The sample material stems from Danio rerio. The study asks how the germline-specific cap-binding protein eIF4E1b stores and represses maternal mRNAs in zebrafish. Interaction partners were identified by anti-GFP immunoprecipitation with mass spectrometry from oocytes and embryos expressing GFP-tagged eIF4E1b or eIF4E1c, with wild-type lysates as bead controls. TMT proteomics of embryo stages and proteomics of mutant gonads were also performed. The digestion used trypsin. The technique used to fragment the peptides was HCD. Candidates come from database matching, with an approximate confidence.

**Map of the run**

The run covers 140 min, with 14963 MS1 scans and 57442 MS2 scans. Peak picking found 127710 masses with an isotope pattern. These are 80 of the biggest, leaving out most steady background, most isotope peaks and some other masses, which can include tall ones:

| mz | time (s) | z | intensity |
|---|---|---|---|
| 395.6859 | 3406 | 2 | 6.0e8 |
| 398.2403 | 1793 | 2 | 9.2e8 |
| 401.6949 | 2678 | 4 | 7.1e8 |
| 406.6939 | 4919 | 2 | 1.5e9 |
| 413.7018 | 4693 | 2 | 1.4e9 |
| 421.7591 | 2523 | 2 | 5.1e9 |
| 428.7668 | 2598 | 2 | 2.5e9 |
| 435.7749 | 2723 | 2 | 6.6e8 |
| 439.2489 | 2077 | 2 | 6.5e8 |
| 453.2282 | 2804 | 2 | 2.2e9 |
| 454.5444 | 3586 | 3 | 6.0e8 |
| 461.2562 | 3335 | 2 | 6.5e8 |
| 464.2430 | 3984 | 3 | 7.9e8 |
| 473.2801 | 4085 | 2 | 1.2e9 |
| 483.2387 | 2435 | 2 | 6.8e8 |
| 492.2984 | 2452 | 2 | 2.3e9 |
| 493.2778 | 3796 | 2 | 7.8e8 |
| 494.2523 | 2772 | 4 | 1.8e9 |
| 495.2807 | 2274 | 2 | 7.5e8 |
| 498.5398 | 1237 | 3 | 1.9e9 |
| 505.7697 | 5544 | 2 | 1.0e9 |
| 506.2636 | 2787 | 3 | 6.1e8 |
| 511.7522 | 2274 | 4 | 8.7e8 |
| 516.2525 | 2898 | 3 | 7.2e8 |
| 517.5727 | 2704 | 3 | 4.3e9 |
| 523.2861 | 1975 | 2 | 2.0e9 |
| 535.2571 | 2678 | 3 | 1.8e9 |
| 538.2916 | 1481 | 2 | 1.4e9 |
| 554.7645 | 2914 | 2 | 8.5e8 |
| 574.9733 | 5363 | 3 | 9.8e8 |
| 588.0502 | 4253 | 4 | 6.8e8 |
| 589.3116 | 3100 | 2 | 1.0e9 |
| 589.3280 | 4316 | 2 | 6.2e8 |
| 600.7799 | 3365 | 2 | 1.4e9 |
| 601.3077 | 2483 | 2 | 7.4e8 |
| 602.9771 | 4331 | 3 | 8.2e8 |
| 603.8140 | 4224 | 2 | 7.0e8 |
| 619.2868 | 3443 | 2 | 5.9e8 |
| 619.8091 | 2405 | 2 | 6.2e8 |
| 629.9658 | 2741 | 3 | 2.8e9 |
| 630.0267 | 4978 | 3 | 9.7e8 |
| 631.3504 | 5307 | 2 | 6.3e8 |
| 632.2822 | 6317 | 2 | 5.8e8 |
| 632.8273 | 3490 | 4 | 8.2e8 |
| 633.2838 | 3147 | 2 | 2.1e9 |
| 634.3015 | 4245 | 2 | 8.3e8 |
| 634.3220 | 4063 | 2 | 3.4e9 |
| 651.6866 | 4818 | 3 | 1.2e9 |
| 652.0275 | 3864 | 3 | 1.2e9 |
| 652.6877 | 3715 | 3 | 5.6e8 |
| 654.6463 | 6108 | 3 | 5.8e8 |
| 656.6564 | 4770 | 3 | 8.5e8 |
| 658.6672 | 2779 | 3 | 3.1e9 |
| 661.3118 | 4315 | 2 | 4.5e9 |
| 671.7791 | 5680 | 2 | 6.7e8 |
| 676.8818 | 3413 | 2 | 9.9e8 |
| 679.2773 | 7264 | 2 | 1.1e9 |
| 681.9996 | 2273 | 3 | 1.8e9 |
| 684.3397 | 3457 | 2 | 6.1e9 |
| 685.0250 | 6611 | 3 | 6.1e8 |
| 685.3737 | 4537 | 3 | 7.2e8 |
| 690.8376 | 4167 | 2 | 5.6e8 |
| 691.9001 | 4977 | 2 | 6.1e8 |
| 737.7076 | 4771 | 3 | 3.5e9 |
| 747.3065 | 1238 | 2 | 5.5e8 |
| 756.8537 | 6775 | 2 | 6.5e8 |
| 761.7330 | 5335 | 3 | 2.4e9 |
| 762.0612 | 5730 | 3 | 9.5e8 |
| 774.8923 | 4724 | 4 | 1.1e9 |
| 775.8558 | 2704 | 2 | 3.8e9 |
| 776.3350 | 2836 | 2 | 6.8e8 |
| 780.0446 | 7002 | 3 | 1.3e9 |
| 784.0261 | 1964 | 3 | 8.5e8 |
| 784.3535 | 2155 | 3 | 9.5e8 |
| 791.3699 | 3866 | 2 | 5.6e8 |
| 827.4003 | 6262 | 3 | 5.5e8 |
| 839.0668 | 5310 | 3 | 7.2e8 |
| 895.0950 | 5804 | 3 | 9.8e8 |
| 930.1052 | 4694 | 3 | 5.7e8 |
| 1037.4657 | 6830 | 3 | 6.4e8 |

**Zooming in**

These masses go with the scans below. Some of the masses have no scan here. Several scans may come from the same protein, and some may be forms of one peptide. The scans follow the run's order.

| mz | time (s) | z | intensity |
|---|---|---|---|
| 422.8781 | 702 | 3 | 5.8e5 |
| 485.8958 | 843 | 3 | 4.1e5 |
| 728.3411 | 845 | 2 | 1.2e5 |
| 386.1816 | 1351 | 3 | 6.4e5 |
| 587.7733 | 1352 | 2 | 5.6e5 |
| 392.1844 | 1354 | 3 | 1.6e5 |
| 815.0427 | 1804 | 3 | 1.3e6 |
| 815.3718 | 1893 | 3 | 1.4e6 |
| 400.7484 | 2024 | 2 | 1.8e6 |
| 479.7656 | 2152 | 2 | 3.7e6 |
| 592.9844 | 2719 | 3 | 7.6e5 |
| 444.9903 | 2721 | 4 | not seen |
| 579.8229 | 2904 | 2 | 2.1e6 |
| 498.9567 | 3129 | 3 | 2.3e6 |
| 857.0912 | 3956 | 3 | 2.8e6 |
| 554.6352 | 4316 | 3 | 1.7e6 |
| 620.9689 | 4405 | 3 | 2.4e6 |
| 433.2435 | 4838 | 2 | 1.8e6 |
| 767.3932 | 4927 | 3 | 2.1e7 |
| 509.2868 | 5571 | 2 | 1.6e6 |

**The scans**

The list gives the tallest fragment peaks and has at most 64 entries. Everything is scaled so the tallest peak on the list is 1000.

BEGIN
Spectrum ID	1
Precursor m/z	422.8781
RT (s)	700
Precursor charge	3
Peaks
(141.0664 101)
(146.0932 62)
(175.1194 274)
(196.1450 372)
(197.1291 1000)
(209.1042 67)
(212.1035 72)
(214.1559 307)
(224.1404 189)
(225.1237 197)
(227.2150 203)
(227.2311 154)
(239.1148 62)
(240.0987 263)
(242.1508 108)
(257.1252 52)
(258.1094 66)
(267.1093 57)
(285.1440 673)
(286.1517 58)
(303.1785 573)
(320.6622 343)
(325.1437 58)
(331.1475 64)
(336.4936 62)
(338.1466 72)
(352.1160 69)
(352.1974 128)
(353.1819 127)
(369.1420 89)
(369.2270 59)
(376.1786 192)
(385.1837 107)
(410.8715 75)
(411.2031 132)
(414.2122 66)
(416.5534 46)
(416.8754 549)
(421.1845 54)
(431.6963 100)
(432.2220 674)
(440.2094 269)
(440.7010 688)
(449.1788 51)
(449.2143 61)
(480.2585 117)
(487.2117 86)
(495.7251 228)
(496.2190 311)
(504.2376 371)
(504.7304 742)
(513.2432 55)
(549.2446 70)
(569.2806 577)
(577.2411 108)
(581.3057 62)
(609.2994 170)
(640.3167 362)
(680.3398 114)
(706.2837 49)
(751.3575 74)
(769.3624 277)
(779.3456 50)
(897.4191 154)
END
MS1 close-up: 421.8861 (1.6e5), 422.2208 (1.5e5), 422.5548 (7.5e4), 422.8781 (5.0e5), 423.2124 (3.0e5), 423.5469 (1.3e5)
Suggested sequence: QLQQEAHEQR
Probability: 99%
Assigned peaks:
* 175.12 = y1+
* 209.10 = internal-AH
* 214.16 = a2+
* 224.14 = b2-H2O+
* 225.12 = b2-NH3+
* 239.11 = internal-HE-CO
* 240.10 = internal-QE-H2O
* 242.15 = b2+
* 257.13 = internal-QQ
* 258.11 = internal-QE
* 267.11 = internal-HE
* 285.14 = y4++
* 286.15 = y2-NH3+
* 303.18 = y2+
* 320.66 = y5++
* 338.15 = internal-EAH
* 352.20 = b3-H2O+
* 353.18 = b3-NH3+
* 376.18 = y6-H2O++
* 385.18 = y6++
* 414.21 = y3-H2O+
* 416.88 = p-H2O+++
* 432.22 = y3+
* 440.21 = y7-H2O++
* 440.70 = y7-NH3++
* 449.21 = y7++
* 480.26 = b4-H2O+
* 504.24 = y8-H2O++
* 504.73 = y8-NH3++
* 513.24 = y8++
* 569.28 = y4+
* 609.30 = b5-H2O+
* 640.32 = y5+
* 680.34 = b6-H2O+
* 751.36 = y6-H2O+
* 769.36 = y6+
* 897.42 = y7+

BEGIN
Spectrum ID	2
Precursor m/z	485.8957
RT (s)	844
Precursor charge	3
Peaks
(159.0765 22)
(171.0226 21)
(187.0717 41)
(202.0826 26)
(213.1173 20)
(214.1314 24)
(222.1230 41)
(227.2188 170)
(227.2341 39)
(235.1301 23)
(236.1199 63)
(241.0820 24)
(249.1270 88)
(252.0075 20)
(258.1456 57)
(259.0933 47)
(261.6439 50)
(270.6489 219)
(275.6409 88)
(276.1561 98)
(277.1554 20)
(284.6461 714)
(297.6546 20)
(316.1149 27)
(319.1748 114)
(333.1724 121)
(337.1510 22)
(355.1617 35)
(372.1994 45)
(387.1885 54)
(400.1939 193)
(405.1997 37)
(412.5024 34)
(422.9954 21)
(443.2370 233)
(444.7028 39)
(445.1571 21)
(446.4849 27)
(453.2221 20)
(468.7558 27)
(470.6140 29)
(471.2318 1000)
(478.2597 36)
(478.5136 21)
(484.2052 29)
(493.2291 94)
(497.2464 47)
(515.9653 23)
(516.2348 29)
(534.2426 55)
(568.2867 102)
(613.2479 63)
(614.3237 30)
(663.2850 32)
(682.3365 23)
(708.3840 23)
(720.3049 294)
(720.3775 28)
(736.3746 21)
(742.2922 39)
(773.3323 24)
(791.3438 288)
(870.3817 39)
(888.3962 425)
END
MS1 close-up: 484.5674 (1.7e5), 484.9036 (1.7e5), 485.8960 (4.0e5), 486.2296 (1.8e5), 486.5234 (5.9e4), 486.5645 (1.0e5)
Suggested sequence: GRGEAPPAGEEEEK
Probability: 99%
Assigned peaks:
* 159.08 = internal-GE-CO
* 187.07 = internal-GE
* 214.13 = b2+
* 236.12 = b5++
* 241.08 = internal-EE-H2O
* 258.15 = y2-H2O+
* 259.09 = internal-EE
* 275.64 = b6-H2O++
* 276.16 = y2+
* 284.65 = b6++
* 316.11 = internal-GEE
* 333.17 = b7++
* 355.16 = internal-GEAP
* 372.20 = a4+
* 387.19 = y3-H2O+
* 400.19 = b4+
* 405.20 = y3+
* 443.24 = a5+
* 444.70 = y8++
* 445.16 = internal-GEEE
* 453.22 = b5-H2O+
* 471.23 = b5+
* 484.21 = internal-PAGEE
* 493.23 = y9++
* 516.23 = y4-H2O+
* 534.24 = y4+
* 568.29 = b6+
* 613.25 = internal-PAGEEE
* 663.29 = y5+
* 708.38 = a8+
* 720.30 = y6+
* 736.37 = b8+
* 773.33 = y7-H2O+
* 791.34 = y7+
* 870.38 = y8-H2O+
* 888.40 = y8+

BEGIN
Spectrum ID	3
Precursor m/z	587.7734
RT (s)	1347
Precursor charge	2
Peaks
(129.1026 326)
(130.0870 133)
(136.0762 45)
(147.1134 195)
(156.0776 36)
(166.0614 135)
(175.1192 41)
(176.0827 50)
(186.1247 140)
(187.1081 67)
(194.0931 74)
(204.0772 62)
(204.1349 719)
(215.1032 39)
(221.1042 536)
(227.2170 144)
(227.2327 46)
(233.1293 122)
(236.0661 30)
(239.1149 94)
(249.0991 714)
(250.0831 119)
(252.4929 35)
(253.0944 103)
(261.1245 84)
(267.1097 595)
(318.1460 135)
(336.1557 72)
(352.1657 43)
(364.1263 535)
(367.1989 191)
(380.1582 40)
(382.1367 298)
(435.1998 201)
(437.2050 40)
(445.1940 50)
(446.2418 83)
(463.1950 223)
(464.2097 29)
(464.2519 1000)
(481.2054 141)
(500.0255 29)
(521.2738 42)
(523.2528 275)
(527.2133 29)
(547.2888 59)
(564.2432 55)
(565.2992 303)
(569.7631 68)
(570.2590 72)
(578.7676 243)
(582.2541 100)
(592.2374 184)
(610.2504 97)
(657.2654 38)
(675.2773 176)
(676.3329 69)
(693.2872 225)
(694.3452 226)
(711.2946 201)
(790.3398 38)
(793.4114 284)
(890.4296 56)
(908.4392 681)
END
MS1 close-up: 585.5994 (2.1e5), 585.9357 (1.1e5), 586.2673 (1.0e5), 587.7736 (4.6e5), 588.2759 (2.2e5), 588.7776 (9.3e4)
Suggested sequence: EHDVETPYGK
Probability: 99%
Assigned peaks:
* 129.10 = y1-H2O+
* 130.09 = y1-NH3+
* 136.08 = imm(Y)
* 147.11 = y1+
* 186.12 = y2-H2O+
* 187.11 = y2-NH3+
* 204.13 = y2+
* 215.10 = internal-DV
* 233.13 = internal-PY-CO
* 239.11 = a2+
* 249.10 = b2-H2O+
* 253.09 = internal-HD
* 261.12 = internal-PY
* 267.11 = b2+
* 318.15 = internal-PYG
* 352.17 = internal-HDV
* 364.13 = b3-H2O+
* 367.20 = y3+
* 382.14 = b3+
* 445.19 = internal-DVET
* 446.24 = y4-H2O+
* 463.20 = b4-H2O+
* 464.25 = y4+
* 481.21 = b4+
* 523.25 = y9++
* 547.29 = y5-H2O+
* 565.30 = y5+
* 578.77 = p-H2O++
* 582.25 = a5+
* 592.24 = b5-H2O+
* 610.25 = b5+
* 676.33 = y6-H2O+
* 693.29 = b6-H2O+
* 694.35 = y6+
* 711.29 = b6+
* 790.34 = b7-H2O+
* 793.41 = y7+
* 890.43 = y8-H2O+
* 908.44 = y8+

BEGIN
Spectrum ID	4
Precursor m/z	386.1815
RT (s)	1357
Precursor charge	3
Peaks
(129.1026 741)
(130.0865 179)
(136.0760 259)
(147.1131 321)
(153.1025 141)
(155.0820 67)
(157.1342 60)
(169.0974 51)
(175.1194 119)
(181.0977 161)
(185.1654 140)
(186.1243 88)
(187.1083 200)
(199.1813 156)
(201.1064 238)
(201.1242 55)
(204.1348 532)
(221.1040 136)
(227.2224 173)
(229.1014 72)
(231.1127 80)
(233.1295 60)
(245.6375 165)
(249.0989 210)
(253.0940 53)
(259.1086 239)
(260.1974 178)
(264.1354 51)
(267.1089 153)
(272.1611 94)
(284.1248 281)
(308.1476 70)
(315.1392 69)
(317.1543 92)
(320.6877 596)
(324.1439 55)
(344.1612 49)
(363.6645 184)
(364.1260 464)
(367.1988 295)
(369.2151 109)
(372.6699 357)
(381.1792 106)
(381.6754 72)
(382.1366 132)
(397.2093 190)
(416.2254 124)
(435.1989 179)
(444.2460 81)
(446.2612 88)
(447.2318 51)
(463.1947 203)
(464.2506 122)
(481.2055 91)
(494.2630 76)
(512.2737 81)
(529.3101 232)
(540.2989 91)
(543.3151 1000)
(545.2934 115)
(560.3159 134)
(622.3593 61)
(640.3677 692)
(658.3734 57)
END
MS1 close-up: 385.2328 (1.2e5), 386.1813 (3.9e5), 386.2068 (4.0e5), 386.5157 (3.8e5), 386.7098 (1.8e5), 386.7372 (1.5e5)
Compared with scan 3, the neutral mass is about 18.01 Da lighter. Recurring here: scan 3's b2+, b3+, b4+, y1+, y2+, y3+ and y4+.
Suggested sequence: EHDVET[Dehydrated]PYGK
Probability: 50%
Other contenders: EHDVE[Dehydrated]TPYGK, 40%
Assigned peaks (first sequence):
* 129.10 = y1-H2O+
* 130.09 = y1-NH3+
* 136.08 = imm(Y)
* 147.11 = y1+
* 186.12 = y2-H2O+
* 187.11 = y2-NH3+
* 204.13 = y2+
* 249.10 = b2-H2O+
* 267.11 = b2+
* 344.16 = internal-T[Dehydrated]PY
* 364.13 = b3-H2O+
* 367.20 = y3+
* 382.14 = b3+
* 463.19 = b4-H2O+
* 464.25 = y4+
* 481.21 = b4+

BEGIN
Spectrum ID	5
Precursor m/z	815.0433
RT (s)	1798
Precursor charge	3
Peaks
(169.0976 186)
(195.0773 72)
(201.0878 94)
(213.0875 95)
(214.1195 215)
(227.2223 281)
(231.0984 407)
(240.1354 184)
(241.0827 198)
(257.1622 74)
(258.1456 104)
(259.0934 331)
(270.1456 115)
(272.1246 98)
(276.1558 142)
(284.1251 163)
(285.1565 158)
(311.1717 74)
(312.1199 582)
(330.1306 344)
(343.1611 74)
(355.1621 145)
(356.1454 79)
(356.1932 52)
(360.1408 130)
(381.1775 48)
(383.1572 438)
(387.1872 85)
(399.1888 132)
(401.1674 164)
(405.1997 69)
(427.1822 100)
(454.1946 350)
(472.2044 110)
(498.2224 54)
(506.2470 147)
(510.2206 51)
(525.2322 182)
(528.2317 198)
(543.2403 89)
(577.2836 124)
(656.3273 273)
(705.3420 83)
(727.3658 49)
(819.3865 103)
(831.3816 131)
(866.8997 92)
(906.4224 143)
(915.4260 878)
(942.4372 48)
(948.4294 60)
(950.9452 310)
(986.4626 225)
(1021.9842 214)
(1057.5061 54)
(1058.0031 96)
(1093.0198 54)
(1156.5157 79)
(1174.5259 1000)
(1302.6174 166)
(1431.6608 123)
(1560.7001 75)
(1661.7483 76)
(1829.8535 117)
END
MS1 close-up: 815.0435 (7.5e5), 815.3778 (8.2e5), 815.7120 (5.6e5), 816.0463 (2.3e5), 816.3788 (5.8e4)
Suggested sequence: EEAAAAAPATEEKPEENGAATEEK
Probability: 99%
Assigned peaks:
* 169.10 = internal-AP
* 201.09 = internal-EA
* 214.12 = internal-AAA
* 231.10 = a2+
* 240.14 = internal-AAP
* 241.08 = b2-H2O+
* 258.15 = y2-H2O+
* 259.09 = b2+
* 270.15 = internal-PAT
* 272.12 = internal-EAA
* 276.16 = y2+
* 285.16 = internal-AAAA
* 311.17 = internal-AAAP
* 312.12 = b3-H2O+
* 330.13 = b3+
* 343.16 = internal-EAAA
* 356.15 = internal-PEE
* 360.14 = internal-TEE
* 383.16 = b4-H2O+
* 387.19 = y3-H2O+
* 399.19 = internal-PATE
* 401.17 = b4+
* 405.20 = y3+
* 454.19 = b5-H2O+
* 472.20 = b5+
* 506.25 = y4+
* 525.23 = b6-H2O+
* 528.23 = internal-PATEE
* 543.24 = b6+
* 577.28 = y5+
* 656.33 = internal-PATEEK
* 705.34 = y7+
* 819.39 = y8+
* 831.38 = y15++
* 866.90 = y16++
* 906.42 = y17-H2O++
* 915.43 = y17++
* 942.44 = y18-NH3++
* 948.43 = y9+
* 950.95 = y18++
* 986.46 = y19++
* 1021.98 = y20++
* 1057.51 = y21++
* 1058.00 = y21++ 13C
* 1093.02 = y22++
* 1156.52 = y11-H2O+
* 1174.53 = y11+
* 1302.62 = y12+
* 1431.66 = y13+
* 1560.70 = y14+
* 1661.75 = y15+
* 1829.85 = y17+

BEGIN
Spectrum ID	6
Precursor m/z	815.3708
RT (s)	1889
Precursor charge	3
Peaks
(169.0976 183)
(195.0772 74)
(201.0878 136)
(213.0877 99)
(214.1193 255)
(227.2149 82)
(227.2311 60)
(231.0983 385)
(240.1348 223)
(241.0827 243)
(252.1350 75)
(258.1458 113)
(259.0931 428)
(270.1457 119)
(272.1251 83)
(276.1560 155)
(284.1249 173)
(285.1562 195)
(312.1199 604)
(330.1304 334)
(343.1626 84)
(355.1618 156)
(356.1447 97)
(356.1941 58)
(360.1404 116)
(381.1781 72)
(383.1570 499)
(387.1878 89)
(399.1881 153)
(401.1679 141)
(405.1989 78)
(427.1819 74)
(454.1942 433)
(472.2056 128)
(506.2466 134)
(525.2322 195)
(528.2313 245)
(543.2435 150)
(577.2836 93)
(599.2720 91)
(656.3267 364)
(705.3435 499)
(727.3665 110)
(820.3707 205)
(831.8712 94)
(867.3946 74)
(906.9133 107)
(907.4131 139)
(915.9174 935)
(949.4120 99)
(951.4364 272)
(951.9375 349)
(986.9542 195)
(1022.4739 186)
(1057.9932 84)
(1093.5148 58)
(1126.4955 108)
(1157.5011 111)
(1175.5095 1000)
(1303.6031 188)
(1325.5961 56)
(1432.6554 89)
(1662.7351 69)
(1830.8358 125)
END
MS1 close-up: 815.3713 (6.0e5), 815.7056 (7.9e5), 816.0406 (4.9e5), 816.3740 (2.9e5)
Compared with scan 5, the neutral mass is about 0.98 Da heavier. The peaks in common include scan 5's b4+, b5+, b6+, y2+, y3+, y4+, y5+ and y7+. Moved by the same mass: scan 5's y8+ to 820.37, y9+ to 949.41, y11+ to 1175.51, y12+ to 1303.60, y13+ to 1432.66.
Suggested sequence: EEAAAAAPATEEKPEEN[Deamidated]GAATEEK
Probability: 99%
Assigned peaks:
* 169.10 = internal-AP
* 201.09 = internal-EA
* 214.12 = internal-AAA
* 231.10 = a2+
* 240.13 = internal-AAP
* 241.08 = b2-H2O+
* 252.14 = internal-PAT-H2O
* 258.15 = y2-H2O+
* 259.09 = b2+
* 270.15 = internal-PAT
* 272.13 = internal-EAA
* 276.16 = y2+
* 285.16 = internal-AAAA
* 312.12 = b3-H2O+
* 330.13 = b3+
* 343.16 = internal-EAAA
* 356.14 = internal-PEE
* 360.14 = internal-TEE
* 383.16 = b4-H2O+
* 387.19 = y3-H2O+
* 399.19 = internal-PATE
* 401.17 = b4+
* 405.20 = y3+
* 454.19 = b5-H2O+
* 472.21 = b5+
* 506.25 = y4+
* 525.23 = b6-H2O+
* 528.23 = internal-PATEE
* 543.24 = b6+
* 577.28 = y5+
* 656.33 = internal-PATEEK
* 705.34 = y7+
* 820.37 = y8+
* 831.87 = y15++
* 867.39 = y16++
* 906.91 = y17-H2O++
* 907.41 = y17-NH3++
* 915.92 = y17++
* 949.41 = y9+
* 951.44 = y18++
* 951.94 = y18++ 13C
* 986.95 = y19++
* 1022.47 = y20++
* 1057.99 = y21++
* 1093.51 = y22++
* 1157.50 = y11-H2O+
* 1175.51 = y11+
* 1303.60 = y12+
* 1432.66 = y13+
* 1662.74 = y15+
* 1830.84 = y17+

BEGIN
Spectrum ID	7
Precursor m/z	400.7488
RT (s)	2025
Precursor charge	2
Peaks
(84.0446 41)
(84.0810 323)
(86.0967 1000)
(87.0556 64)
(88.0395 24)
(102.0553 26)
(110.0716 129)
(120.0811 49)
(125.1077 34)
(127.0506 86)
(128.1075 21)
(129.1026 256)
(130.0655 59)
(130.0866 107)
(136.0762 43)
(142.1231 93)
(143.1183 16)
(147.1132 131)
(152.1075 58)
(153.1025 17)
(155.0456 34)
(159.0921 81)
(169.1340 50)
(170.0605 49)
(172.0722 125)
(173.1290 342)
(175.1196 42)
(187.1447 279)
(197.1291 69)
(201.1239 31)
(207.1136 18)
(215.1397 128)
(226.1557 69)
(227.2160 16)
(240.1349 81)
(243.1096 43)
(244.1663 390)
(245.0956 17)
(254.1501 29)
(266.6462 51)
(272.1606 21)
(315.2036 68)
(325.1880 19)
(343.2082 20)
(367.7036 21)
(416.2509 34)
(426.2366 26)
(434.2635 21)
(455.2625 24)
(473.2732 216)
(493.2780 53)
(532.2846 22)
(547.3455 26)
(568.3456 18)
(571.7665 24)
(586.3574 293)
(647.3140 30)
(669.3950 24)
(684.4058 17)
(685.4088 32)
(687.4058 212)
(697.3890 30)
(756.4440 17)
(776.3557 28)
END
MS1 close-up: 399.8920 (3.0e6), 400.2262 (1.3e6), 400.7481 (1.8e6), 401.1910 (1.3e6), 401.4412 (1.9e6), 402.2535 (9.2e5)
Suggested sequence: LTLGTAPK
Probability: 99%
Assigned peaks:
* 84.08 = imm(K-NH3)
* 86.10 = imm(L/I)
* 129.10 = y1-H2O+
* 130.09 = y1-NH3+
* 147.11 = y1+
* 187.14 = a2+
* 197.13 = b2-H2O+
* 215.14 = b2+
* 226.16 = y2-H2O+
* 244.17 = y2+
* 254.15 = internal-TLG-H2O
* 272.16 = internal-TLG
* 315.20 = y3+
* 416.25 = y4+
* 455.26 = y5-H2O+
* 473.27 = y5+
* 568.35 = y6-H2O+
* 586.36 = y6+
* 669.40 = y7-H2O+
* 687.41 = y7+

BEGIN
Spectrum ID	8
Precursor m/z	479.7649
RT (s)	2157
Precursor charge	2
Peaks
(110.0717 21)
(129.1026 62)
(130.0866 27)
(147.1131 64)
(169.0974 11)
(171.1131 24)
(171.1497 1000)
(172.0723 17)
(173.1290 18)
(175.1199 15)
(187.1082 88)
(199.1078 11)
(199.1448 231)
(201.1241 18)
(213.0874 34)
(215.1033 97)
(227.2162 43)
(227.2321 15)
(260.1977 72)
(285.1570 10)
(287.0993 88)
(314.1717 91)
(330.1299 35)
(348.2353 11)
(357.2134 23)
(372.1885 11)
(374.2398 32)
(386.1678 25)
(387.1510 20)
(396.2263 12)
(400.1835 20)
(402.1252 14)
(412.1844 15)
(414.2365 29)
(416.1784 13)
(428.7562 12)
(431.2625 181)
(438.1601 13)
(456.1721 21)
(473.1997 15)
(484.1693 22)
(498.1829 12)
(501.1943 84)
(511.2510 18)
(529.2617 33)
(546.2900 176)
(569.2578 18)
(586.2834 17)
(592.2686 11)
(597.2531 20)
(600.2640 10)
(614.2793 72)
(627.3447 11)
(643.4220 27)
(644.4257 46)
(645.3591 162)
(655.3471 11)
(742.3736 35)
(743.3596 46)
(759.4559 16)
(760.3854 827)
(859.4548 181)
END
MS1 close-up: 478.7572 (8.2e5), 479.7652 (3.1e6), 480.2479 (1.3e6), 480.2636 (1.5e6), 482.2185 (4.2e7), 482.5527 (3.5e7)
Suggested sequence: VVDVDGNLK
Probability: 99%
Assigned peaks:
* 129.10 = y1-H2O+
* 130.09 = y1-NH3+
* 147.11 = y1+
* 171.15 = a2+
* 172.07 = internal-GN
* 187.11 = internal-VD-CO
* 199.14 = b2+
* 215.10 = internal-VD
* 260.20 = y2+
* 285.16 = internal-GNL
* 287.10 = internal-DGN
* 314.17 = b3+
* 330.13 = internal-DVD
* 357.21 = y3-NH3+
* 374.24 = y3+
* 386.17 = internal-VDGN
* 387.15 = internal-DVDG
* 400.18 = internal-DGNL
* 414.24 = y4-NH3+
* 431.26 = y4+
* 529.26 = y5-NH3+
* 546.29 = y5+
* 627.34 = y6-H2O+
* 645.36 = y6+
* 742.37 = y7-H2O+
* 743.36 = y7-NH3+
* 760.39 = y7+
* 859.45 = y8+

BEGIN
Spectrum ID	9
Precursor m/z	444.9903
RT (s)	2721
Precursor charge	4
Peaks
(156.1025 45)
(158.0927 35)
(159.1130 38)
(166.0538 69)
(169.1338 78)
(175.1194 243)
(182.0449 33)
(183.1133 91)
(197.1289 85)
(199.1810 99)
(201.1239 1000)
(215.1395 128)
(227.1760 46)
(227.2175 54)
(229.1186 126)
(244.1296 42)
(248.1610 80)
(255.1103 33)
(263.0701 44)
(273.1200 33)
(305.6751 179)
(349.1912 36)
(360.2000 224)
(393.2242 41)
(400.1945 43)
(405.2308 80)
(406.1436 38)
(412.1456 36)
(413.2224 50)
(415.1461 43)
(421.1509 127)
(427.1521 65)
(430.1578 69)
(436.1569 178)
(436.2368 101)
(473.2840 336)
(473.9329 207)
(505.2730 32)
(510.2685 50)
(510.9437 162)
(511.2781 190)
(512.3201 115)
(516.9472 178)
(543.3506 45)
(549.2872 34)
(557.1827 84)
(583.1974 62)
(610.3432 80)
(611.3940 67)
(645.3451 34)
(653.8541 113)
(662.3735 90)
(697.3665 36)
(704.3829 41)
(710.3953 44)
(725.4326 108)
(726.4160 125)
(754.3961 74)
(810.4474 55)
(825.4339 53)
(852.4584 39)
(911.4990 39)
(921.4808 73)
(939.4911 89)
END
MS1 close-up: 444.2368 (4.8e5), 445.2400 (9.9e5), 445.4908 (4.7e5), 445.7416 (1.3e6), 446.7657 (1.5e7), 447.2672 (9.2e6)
Suggested sequence: DLEIERPVAGSHINAR
Probability: 99%
Assigned peaks:
* 158.09 = y1-NH3+
* 169.13 = internal-PV-CO
* 175.12 = y1+
* 197.13 = internal-PV
* 201.12 = a2+
* 229.12 = b2+
* 305.68 = y5++
* 349.19 = y6++
* 360.20 = y3+
* 393.22 = y11+++
* 413.22 = y8++
* 436.24 = y12+++
* 473.28 = y4+
* 473.93 = y13+++
* 511.28 = y10++
* 516.95 = y14+++
* 610.34 = y5+
* 645.35 = y12-NH3++
* 653.85 = y12++
* 710.40 = y13++
* 754.40 = y7+
* 825.43 = y8+

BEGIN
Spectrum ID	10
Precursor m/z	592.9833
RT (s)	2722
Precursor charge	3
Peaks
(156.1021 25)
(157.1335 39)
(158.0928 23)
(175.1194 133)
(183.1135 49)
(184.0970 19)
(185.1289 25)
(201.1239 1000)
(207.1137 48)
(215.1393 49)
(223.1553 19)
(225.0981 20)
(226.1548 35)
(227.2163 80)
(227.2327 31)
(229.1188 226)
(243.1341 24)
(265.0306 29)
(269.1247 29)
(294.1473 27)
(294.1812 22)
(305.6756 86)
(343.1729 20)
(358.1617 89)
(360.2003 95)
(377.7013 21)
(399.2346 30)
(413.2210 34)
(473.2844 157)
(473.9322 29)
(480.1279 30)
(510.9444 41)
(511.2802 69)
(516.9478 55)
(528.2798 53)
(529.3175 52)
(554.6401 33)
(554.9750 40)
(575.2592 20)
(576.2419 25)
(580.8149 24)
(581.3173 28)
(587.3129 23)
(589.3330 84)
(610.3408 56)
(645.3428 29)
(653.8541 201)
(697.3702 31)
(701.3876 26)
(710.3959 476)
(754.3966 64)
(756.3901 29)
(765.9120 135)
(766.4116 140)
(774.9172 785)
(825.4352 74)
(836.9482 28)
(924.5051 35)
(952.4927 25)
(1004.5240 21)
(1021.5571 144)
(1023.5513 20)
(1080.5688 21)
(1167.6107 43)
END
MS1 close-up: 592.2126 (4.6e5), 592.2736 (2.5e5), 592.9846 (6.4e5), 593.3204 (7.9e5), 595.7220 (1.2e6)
Same neutral mass as scan 9, at another charge and at about the same time. Recurring here: that scan's y7+, y8+, y8++, y10++, y12++, y13++, y13+++ and y14+++.
Suggested sequence: DLEIERPVAGSHINAR
Probability: 99%
Assigned peaks:
* 158.09 = y1-NH3+
* 175.12 = y1+
* 201.12 = a2+
* 215.14 = internal-LE-CO
* 225.10 = internal-SH
* 229.12 = b2+
* 243.13 = internal-LE
* 305.68 = y5++
* 343.17 = y3-NH3+
* 358.16 = b3+
* 360.20 = y3+
* 377.70 = y7++
* 399.23 = internal-IER
* 413.22 = y8++
* 473.28 = y4+
* 473.93 = y13+++
* 511.28 = y10++
* 516.95 = y14+++
* 528.28 = internal-EIER
* 554.64 = y15+++
* 554.98 = y15+++ 13C
* 580.81 = y11-NH3++
* 581.32 = y11-NH3++ 13C
* 587.31 = p-NH3+++
* 589.33 = y11++
* 610.34 = y5+
* 645.34 = y12-NH3++
* 653.85 = y12++
* 697.37 = y6+
* 701.39 = y13-H2O++
* 710.40 = y13++
* 754.40 = y7+
* 756.39 = b6+
* 765.91 = y14-H2O++
* 766.41 = y14-H2O++ 13C
* 774.92 = y14++
* 825.44 = y8+
* 924.51 = y9+
* 1004.52 = y10-NH3+
* 1021.56 = y10+
* 1023.55 = b9+
* 1080.57 = b10+
* 1167.61 = b11+

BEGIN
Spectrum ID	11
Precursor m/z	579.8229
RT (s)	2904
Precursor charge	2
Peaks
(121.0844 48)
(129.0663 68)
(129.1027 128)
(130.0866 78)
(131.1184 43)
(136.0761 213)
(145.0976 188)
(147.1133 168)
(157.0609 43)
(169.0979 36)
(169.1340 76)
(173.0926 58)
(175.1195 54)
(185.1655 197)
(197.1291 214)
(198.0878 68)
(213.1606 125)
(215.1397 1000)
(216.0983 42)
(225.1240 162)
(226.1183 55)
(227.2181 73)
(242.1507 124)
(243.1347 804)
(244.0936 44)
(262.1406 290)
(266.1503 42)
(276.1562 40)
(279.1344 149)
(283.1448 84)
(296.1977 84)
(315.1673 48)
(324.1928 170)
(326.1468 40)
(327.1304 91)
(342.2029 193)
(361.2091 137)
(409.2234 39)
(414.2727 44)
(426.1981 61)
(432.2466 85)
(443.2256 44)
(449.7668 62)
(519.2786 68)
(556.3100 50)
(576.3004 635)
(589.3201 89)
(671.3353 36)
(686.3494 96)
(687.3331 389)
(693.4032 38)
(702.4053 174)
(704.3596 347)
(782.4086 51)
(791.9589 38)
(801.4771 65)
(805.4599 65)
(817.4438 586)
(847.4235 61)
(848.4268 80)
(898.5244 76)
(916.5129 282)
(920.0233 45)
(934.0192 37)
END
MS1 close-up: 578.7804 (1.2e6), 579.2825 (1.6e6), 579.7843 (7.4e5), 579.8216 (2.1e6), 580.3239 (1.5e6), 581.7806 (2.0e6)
Suggested sequence: ELVLQGSAVDK
Probability: 99%
Assigned peaks:
* 129.10 = y1-H2O+
* 130.09 = y1-NH3+
* 147.11 = y1+
* 185.17 = internal-LV-CO
* 198.09 = internal-GSA-H2O
* 213.16 = internal-LV
* 215.14 = a2+
* 216.10 = internal-GSA
* 225.12 = b2-H2O+
* 242.15 = internal-LQ
* 243.13 = b2+
* 262.14 = y2+
* 315.17 = internal-GSAV
* 324.19 = b3-H2O+
* 342.20 = b3+
* 361.21 = y3+
* 409.22 = y8++
* 432.25 = y4+
* 519.28 = y5+
* 576.30 = y6+
* 686.35 = y7-H2O+
* 687.33 = y7-NH3+
* 704.36 = y7+
* 817.44 = y8+
* 916.51 = y9+

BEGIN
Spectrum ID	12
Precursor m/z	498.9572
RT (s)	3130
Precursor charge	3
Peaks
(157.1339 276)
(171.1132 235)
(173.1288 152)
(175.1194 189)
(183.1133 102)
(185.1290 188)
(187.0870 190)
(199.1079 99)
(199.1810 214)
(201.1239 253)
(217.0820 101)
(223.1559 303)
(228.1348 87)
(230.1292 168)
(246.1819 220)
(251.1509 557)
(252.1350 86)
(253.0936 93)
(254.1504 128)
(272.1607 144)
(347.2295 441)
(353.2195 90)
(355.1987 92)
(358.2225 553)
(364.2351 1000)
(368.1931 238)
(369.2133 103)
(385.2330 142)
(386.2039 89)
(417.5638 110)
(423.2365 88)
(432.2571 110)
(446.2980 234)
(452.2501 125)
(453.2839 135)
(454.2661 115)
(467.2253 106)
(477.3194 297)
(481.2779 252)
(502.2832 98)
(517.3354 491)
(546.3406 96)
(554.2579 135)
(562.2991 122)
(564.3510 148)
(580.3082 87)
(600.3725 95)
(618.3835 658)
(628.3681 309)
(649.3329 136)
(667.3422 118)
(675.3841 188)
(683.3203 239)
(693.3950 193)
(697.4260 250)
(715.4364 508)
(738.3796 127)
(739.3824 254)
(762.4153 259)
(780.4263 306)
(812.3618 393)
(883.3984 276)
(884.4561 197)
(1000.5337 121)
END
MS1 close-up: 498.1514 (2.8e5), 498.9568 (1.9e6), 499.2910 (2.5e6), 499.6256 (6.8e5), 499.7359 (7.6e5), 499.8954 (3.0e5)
Suggested sequence: ILHISESPTAVTVK
Probability: 98%
Assigned peaks:
* 171.11 = internal-AV
* 173.13 = internal-IS-CO
* 183.11 = internal-IS-H2O
* 199.11 = internal-PT
* 199.18 = a2+
* 201.12 = internal-IS
* 217.08 = internal-SE
* 223.16 = internal-LH-CO
* 246.18 = y2+
* 251.15 = internal-LH
* 254.15 = internal-TAV-H2O
* 272.16 = internal-TAV
* 347.23 = y3+
* 358.22 = y7++
* 364.24 = b3+
* 369.21 = internal-PTAV
* 446.30 = y4+
* 467.23 = internal-HISE
* 477.32 = b4+
* 517.34 = y5+
* 546.34 = b5-H2O+
* 564.35 = b5+
* 600.37 = y6-H2O+
* 618.38 = y6+
* 675.38 = b6-H2O+
* 693.40 = b6+
* 697.43 = y7-H2O+
* 715.44 = y7+
* 762.42 = b7-H2O+
* 780.43 = b7+
* 1000.53 = y10-H2O+

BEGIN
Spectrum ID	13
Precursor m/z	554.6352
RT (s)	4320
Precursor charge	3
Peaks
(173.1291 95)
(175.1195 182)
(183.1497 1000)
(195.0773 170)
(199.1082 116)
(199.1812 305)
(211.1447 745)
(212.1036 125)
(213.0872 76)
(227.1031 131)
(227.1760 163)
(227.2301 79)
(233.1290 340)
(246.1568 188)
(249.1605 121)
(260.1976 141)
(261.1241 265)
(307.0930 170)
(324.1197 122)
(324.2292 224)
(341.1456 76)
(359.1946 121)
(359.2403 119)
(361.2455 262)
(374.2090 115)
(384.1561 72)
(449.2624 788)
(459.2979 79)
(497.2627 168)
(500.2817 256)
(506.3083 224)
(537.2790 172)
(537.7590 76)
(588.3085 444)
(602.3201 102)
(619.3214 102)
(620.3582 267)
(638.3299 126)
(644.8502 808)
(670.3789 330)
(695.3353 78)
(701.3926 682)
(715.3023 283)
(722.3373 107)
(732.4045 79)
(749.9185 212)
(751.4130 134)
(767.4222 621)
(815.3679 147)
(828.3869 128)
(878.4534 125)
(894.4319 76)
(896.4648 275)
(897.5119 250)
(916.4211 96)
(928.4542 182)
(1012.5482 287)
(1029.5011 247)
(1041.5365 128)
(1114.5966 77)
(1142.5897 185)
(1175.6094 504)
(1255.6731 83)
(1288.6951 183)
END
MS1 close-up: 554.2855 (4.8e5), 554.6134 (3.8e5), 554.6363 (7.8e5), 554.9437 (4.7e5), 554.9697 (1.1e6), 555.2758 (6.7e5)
Suggested sequence: YPLLYDARPPDTLK
Probability: 99%
Assigned peaks:
* 233.13 = a2+
* 260.20 = y2+
* 261.12 = b2+
* 324.23 = internal-PLL
* 361.25 = y3+
* 374.21 = b3+
* 449.26 = y8++
* 500.28 = y13+++
* 588.31 = y10++
* 602.32 = internal-PLLYD
* 644.85 = y11++
* 670.38 = y6+
* 701.39 = y12++
* 749.92 = y13++
* 897.51 = y8+
* 1012.55 = y9+
* 1175.61 = y10+
* 1288.70 = y11+
Likely interfering peptide: NPEFNFIAR [z=2] - y1+ 175.12, b2+ 212.10, y2+ 246.16, b3+ 341.15, y3+ 359.24, y4+ 506.31, y6+ 767.42, y7+ 896.46

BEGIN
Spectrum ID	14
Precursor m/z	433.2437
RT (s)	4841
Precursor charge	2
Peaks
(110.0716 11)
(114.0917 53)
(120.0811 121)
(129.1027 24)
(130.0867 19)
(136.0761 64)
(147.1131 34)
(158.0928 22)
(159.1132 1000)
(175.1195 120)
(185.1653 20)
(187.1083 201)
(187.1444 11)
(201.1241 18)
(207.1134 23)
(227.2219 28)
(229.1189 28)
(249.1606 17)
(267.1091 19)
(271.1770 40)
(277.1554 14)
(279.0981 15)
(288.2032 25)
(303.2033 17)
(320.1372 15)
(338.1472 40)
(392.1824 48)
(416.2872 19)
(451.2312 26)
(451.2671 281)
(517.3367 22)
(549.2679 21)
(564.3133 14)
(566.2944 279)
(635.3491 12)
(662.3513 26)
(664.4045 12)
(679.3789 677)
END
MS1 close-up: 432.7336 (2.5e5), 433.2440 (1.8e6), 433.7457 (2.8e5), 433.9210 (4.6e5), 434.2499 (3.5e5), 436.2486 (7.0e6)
Suggested sequence: SVLDYLR
Probability: 99%
Assigned peaks:
* 136.08 = imm(Y)
* 158.09 = y1-NH3+
* 159.11 = a2+
* 175.12 = y1+
* 187.11 = b2+
* 201.12 = internal-LD-CO
* 229.12 = internal-LD
* 249.16 = internal-YL-CO
* 271.18 = y2-NH3+
* 277.16 = internal-YL
* 279.10 = internal-DY
* 288.20 = y2+
* 392.18 = internal-LDY
* 451.27 = y3+
* 549.27 = y4-NH3+
* 566.29 = y4+
* 662.35 = y5-NH3+
* 679.38 = y5+

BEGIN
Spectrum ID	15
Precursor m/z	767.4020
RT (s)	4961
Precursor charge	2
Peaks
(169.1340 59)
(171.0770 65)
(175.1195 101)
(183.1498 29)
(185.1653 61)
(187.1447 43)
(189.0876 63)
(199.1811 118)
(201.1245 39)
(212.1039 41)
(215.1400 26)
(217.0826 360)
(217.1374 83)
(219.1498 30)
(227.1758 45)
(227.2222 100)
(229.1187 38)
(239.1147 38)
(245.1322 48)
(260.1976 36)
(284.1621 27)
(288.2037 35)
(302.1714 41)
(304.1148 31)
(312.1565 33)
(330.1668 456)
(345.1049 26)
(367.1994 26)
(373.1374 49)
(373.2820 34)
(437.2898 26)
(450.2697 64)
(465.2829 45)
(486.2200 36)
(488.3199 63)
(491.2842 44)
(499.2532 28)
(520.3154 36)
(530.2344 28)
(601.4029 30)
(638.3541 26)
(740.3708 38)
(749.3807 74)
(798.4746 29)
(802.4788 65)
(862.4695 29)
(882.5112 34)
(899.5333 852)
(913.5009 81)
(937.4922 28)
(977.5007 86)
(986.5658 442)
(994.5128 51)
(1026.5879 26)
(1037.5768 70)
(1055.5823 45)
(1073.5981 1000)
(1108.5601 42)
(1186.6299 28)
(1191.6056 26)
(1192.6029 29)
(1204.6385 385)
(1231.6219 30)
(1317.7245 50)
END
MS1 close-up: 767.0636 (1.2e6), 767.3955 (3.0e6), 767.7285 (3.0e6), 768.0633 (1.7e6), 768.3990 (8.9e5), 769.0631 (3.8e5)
Suggested sequence: TDLMSSPSNLSIIR
Probability: 99%
Assigned peaks:
* 175.12 = y1+
* 189.09 = a2+
* 201.12 = internal-LS
* 217.08 = b2+
* 217.14 = internal-LM-CO
* 229.12 = internal-DL
* 245.13 = internal-LM
* 288.20 = y2+
* 302.17 = a3+
* 312.16 = b3-H2O+
* 330.17 = b3+
* 450.27 = y8++
* 488.32 = y4+
* 499.25 = internal-PSNLS
* 530.23 = b5-H2O+
* 601.40 = y5+
* 802.48 = y7+
* 882.51 = y8-NH3+
* 899.53 = y8+
* 986.57 = y9+
* 1055.58 = y10-H2O+
* 1073.60 = y10+
* 1186.63 = y11-H2O+
* 1204.64 = y11+
* 1317.72 = y12+
Likely interfering peptide: IITHPNFNGNTLDNDIM[Oxidation]LIK [z=3] - b2+ 227.18, y2+ 260.20, y3+ 373.28, b4+ 465.28, y4+ 520.32, y7+ 862.47, b8+ 937.49, y8+ 977.50, b9+ 994.51, b10+ 1108.56

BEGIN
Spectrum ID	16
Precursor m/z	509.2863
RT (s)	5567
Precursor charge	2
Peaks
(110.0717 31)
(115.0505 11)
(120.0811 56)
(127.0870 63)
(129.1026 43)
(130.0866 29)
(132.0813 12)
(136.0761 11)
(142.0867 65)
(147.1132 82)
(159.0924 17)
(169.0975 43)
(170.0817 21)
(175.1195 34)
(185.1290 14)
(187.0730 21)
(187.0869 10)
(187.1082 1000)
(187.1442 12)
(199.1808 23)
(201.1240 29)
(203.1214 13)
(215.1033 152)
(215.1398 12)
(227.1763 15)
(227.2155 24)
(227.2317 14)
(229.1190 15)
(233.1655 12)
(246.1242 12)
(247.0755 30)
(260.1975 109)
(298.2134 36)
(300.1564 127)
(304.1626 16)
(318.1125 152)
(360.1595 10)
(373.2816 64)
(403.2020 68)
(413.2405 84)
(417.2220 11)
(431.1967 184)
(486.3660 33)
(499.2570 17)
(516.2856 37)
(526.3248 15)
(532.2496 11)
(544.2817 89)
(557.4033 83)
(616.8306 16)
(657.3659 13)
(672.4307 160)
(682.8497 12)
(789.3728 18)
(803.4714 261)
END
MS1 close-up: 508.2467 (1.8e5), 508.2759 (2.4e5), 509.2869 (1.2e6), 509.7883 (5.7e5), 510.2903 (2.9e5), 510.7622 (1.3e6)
Suggested sequence: DVMDALIIK
Probability: 99%
Assigned peaks:
* 129.10 = y1-H2O+
* 130.09 = y1-NH3+
* 147.11 = y1+
* 185.13 = internal-AL
* 187.07 = internal-DA
* 187.11 = a2+
* 199.18 = internal-LI-CO
* 215.10 = b2+
* 227.18 = internal-LI
* 247.08 = internal-MD
* 260.20 = y2+
* 298.21 = internal-ALI
* 300.16 = internal-DAL
* 318.11 = internal-MDA
* 373.28 = y3+
* 413.24 = internal-DALI
* 431.20 = internal-MDAL
* 486.37 = y4+
* 557.40 = y5+
* 672.43 = y6+
* 803.47 = y7+

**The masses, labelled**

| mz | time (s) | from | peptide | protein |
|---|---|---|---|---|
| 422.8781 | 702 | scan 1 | QLQQEAHEQR | lrrc47 |
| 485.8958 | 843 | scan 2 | GRGEAPPAGEEEEK | denr |
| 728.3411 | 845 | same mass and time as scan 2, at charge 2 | GRGEAPPAGEEEEK | denr |
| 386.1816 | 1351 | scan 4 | EHDVET[Dehydrated]PYGK (site uncertain) | ndrg1a |
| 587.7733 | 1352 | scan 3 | EHDVETPYGK | ndrg1a |
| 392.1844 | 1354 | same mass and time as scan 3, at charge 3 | EHDVETPYGK | ndrg1a |
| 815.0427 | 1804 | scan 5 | EEAAAAAPATEEKPEENGAATEEK | marcksl1b |
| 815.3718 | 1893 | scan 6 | EEAAAAAPATEEKPEEN[Deamidated]GAATEEK | marcksl1b |
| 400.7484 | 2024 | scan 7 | LTLGTAPK | denr |
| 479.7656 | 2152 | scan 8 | VVDVDGNLK | lrrc47 |
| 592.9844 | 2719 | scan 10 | DLEIERPVAGSHINAR | ndrg1a |
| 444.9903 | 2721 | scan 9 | DLEIERPVAGSHINAR | ndrg1a |
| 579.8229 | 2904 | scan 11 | ELVLQGSAVDK | lrrc47 |
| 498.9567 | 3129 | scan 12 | ILHISESPTAVTVK | lrrc47 |
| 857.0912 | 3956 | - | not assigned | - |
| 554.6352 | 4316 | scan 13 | YPLLYDARPPDTLK | lrrc47 |
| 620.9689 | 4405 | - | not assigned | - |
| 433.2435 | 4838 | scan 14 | SVLDYLR | lrrc47 |
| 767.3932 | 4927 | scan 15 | TDLMSSPSNLSIIR | lrrc47 |
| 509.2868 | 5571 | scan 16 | DVMDALIIK | lrrc47 |

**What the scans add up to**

- Scans 1, 8, 11, 12, 13, 14, 15 and 16: 8 peptides of Leucine-rich repeat-containing protein 47 (lrrc47, A8WFY2). These scans cover residues 24-34, 242-248, 302-315, 376-389, 406-415, 485-493, 537-545 and 552-565 of its 565 residues.
- Scans 2 and 7: 2 peptides of Density-regulated protein (denr, Q6DH65). These scans cover residues 66-73 and 90-103 of its 208 residues.
- Scans 3, 4, 9 and 10: 2 peptides of Protein NDRG1a isoform X1 (ndrg1a, A0AC58HZ95). These scans cover residues 31-40 and 233-248 of its 392 residues.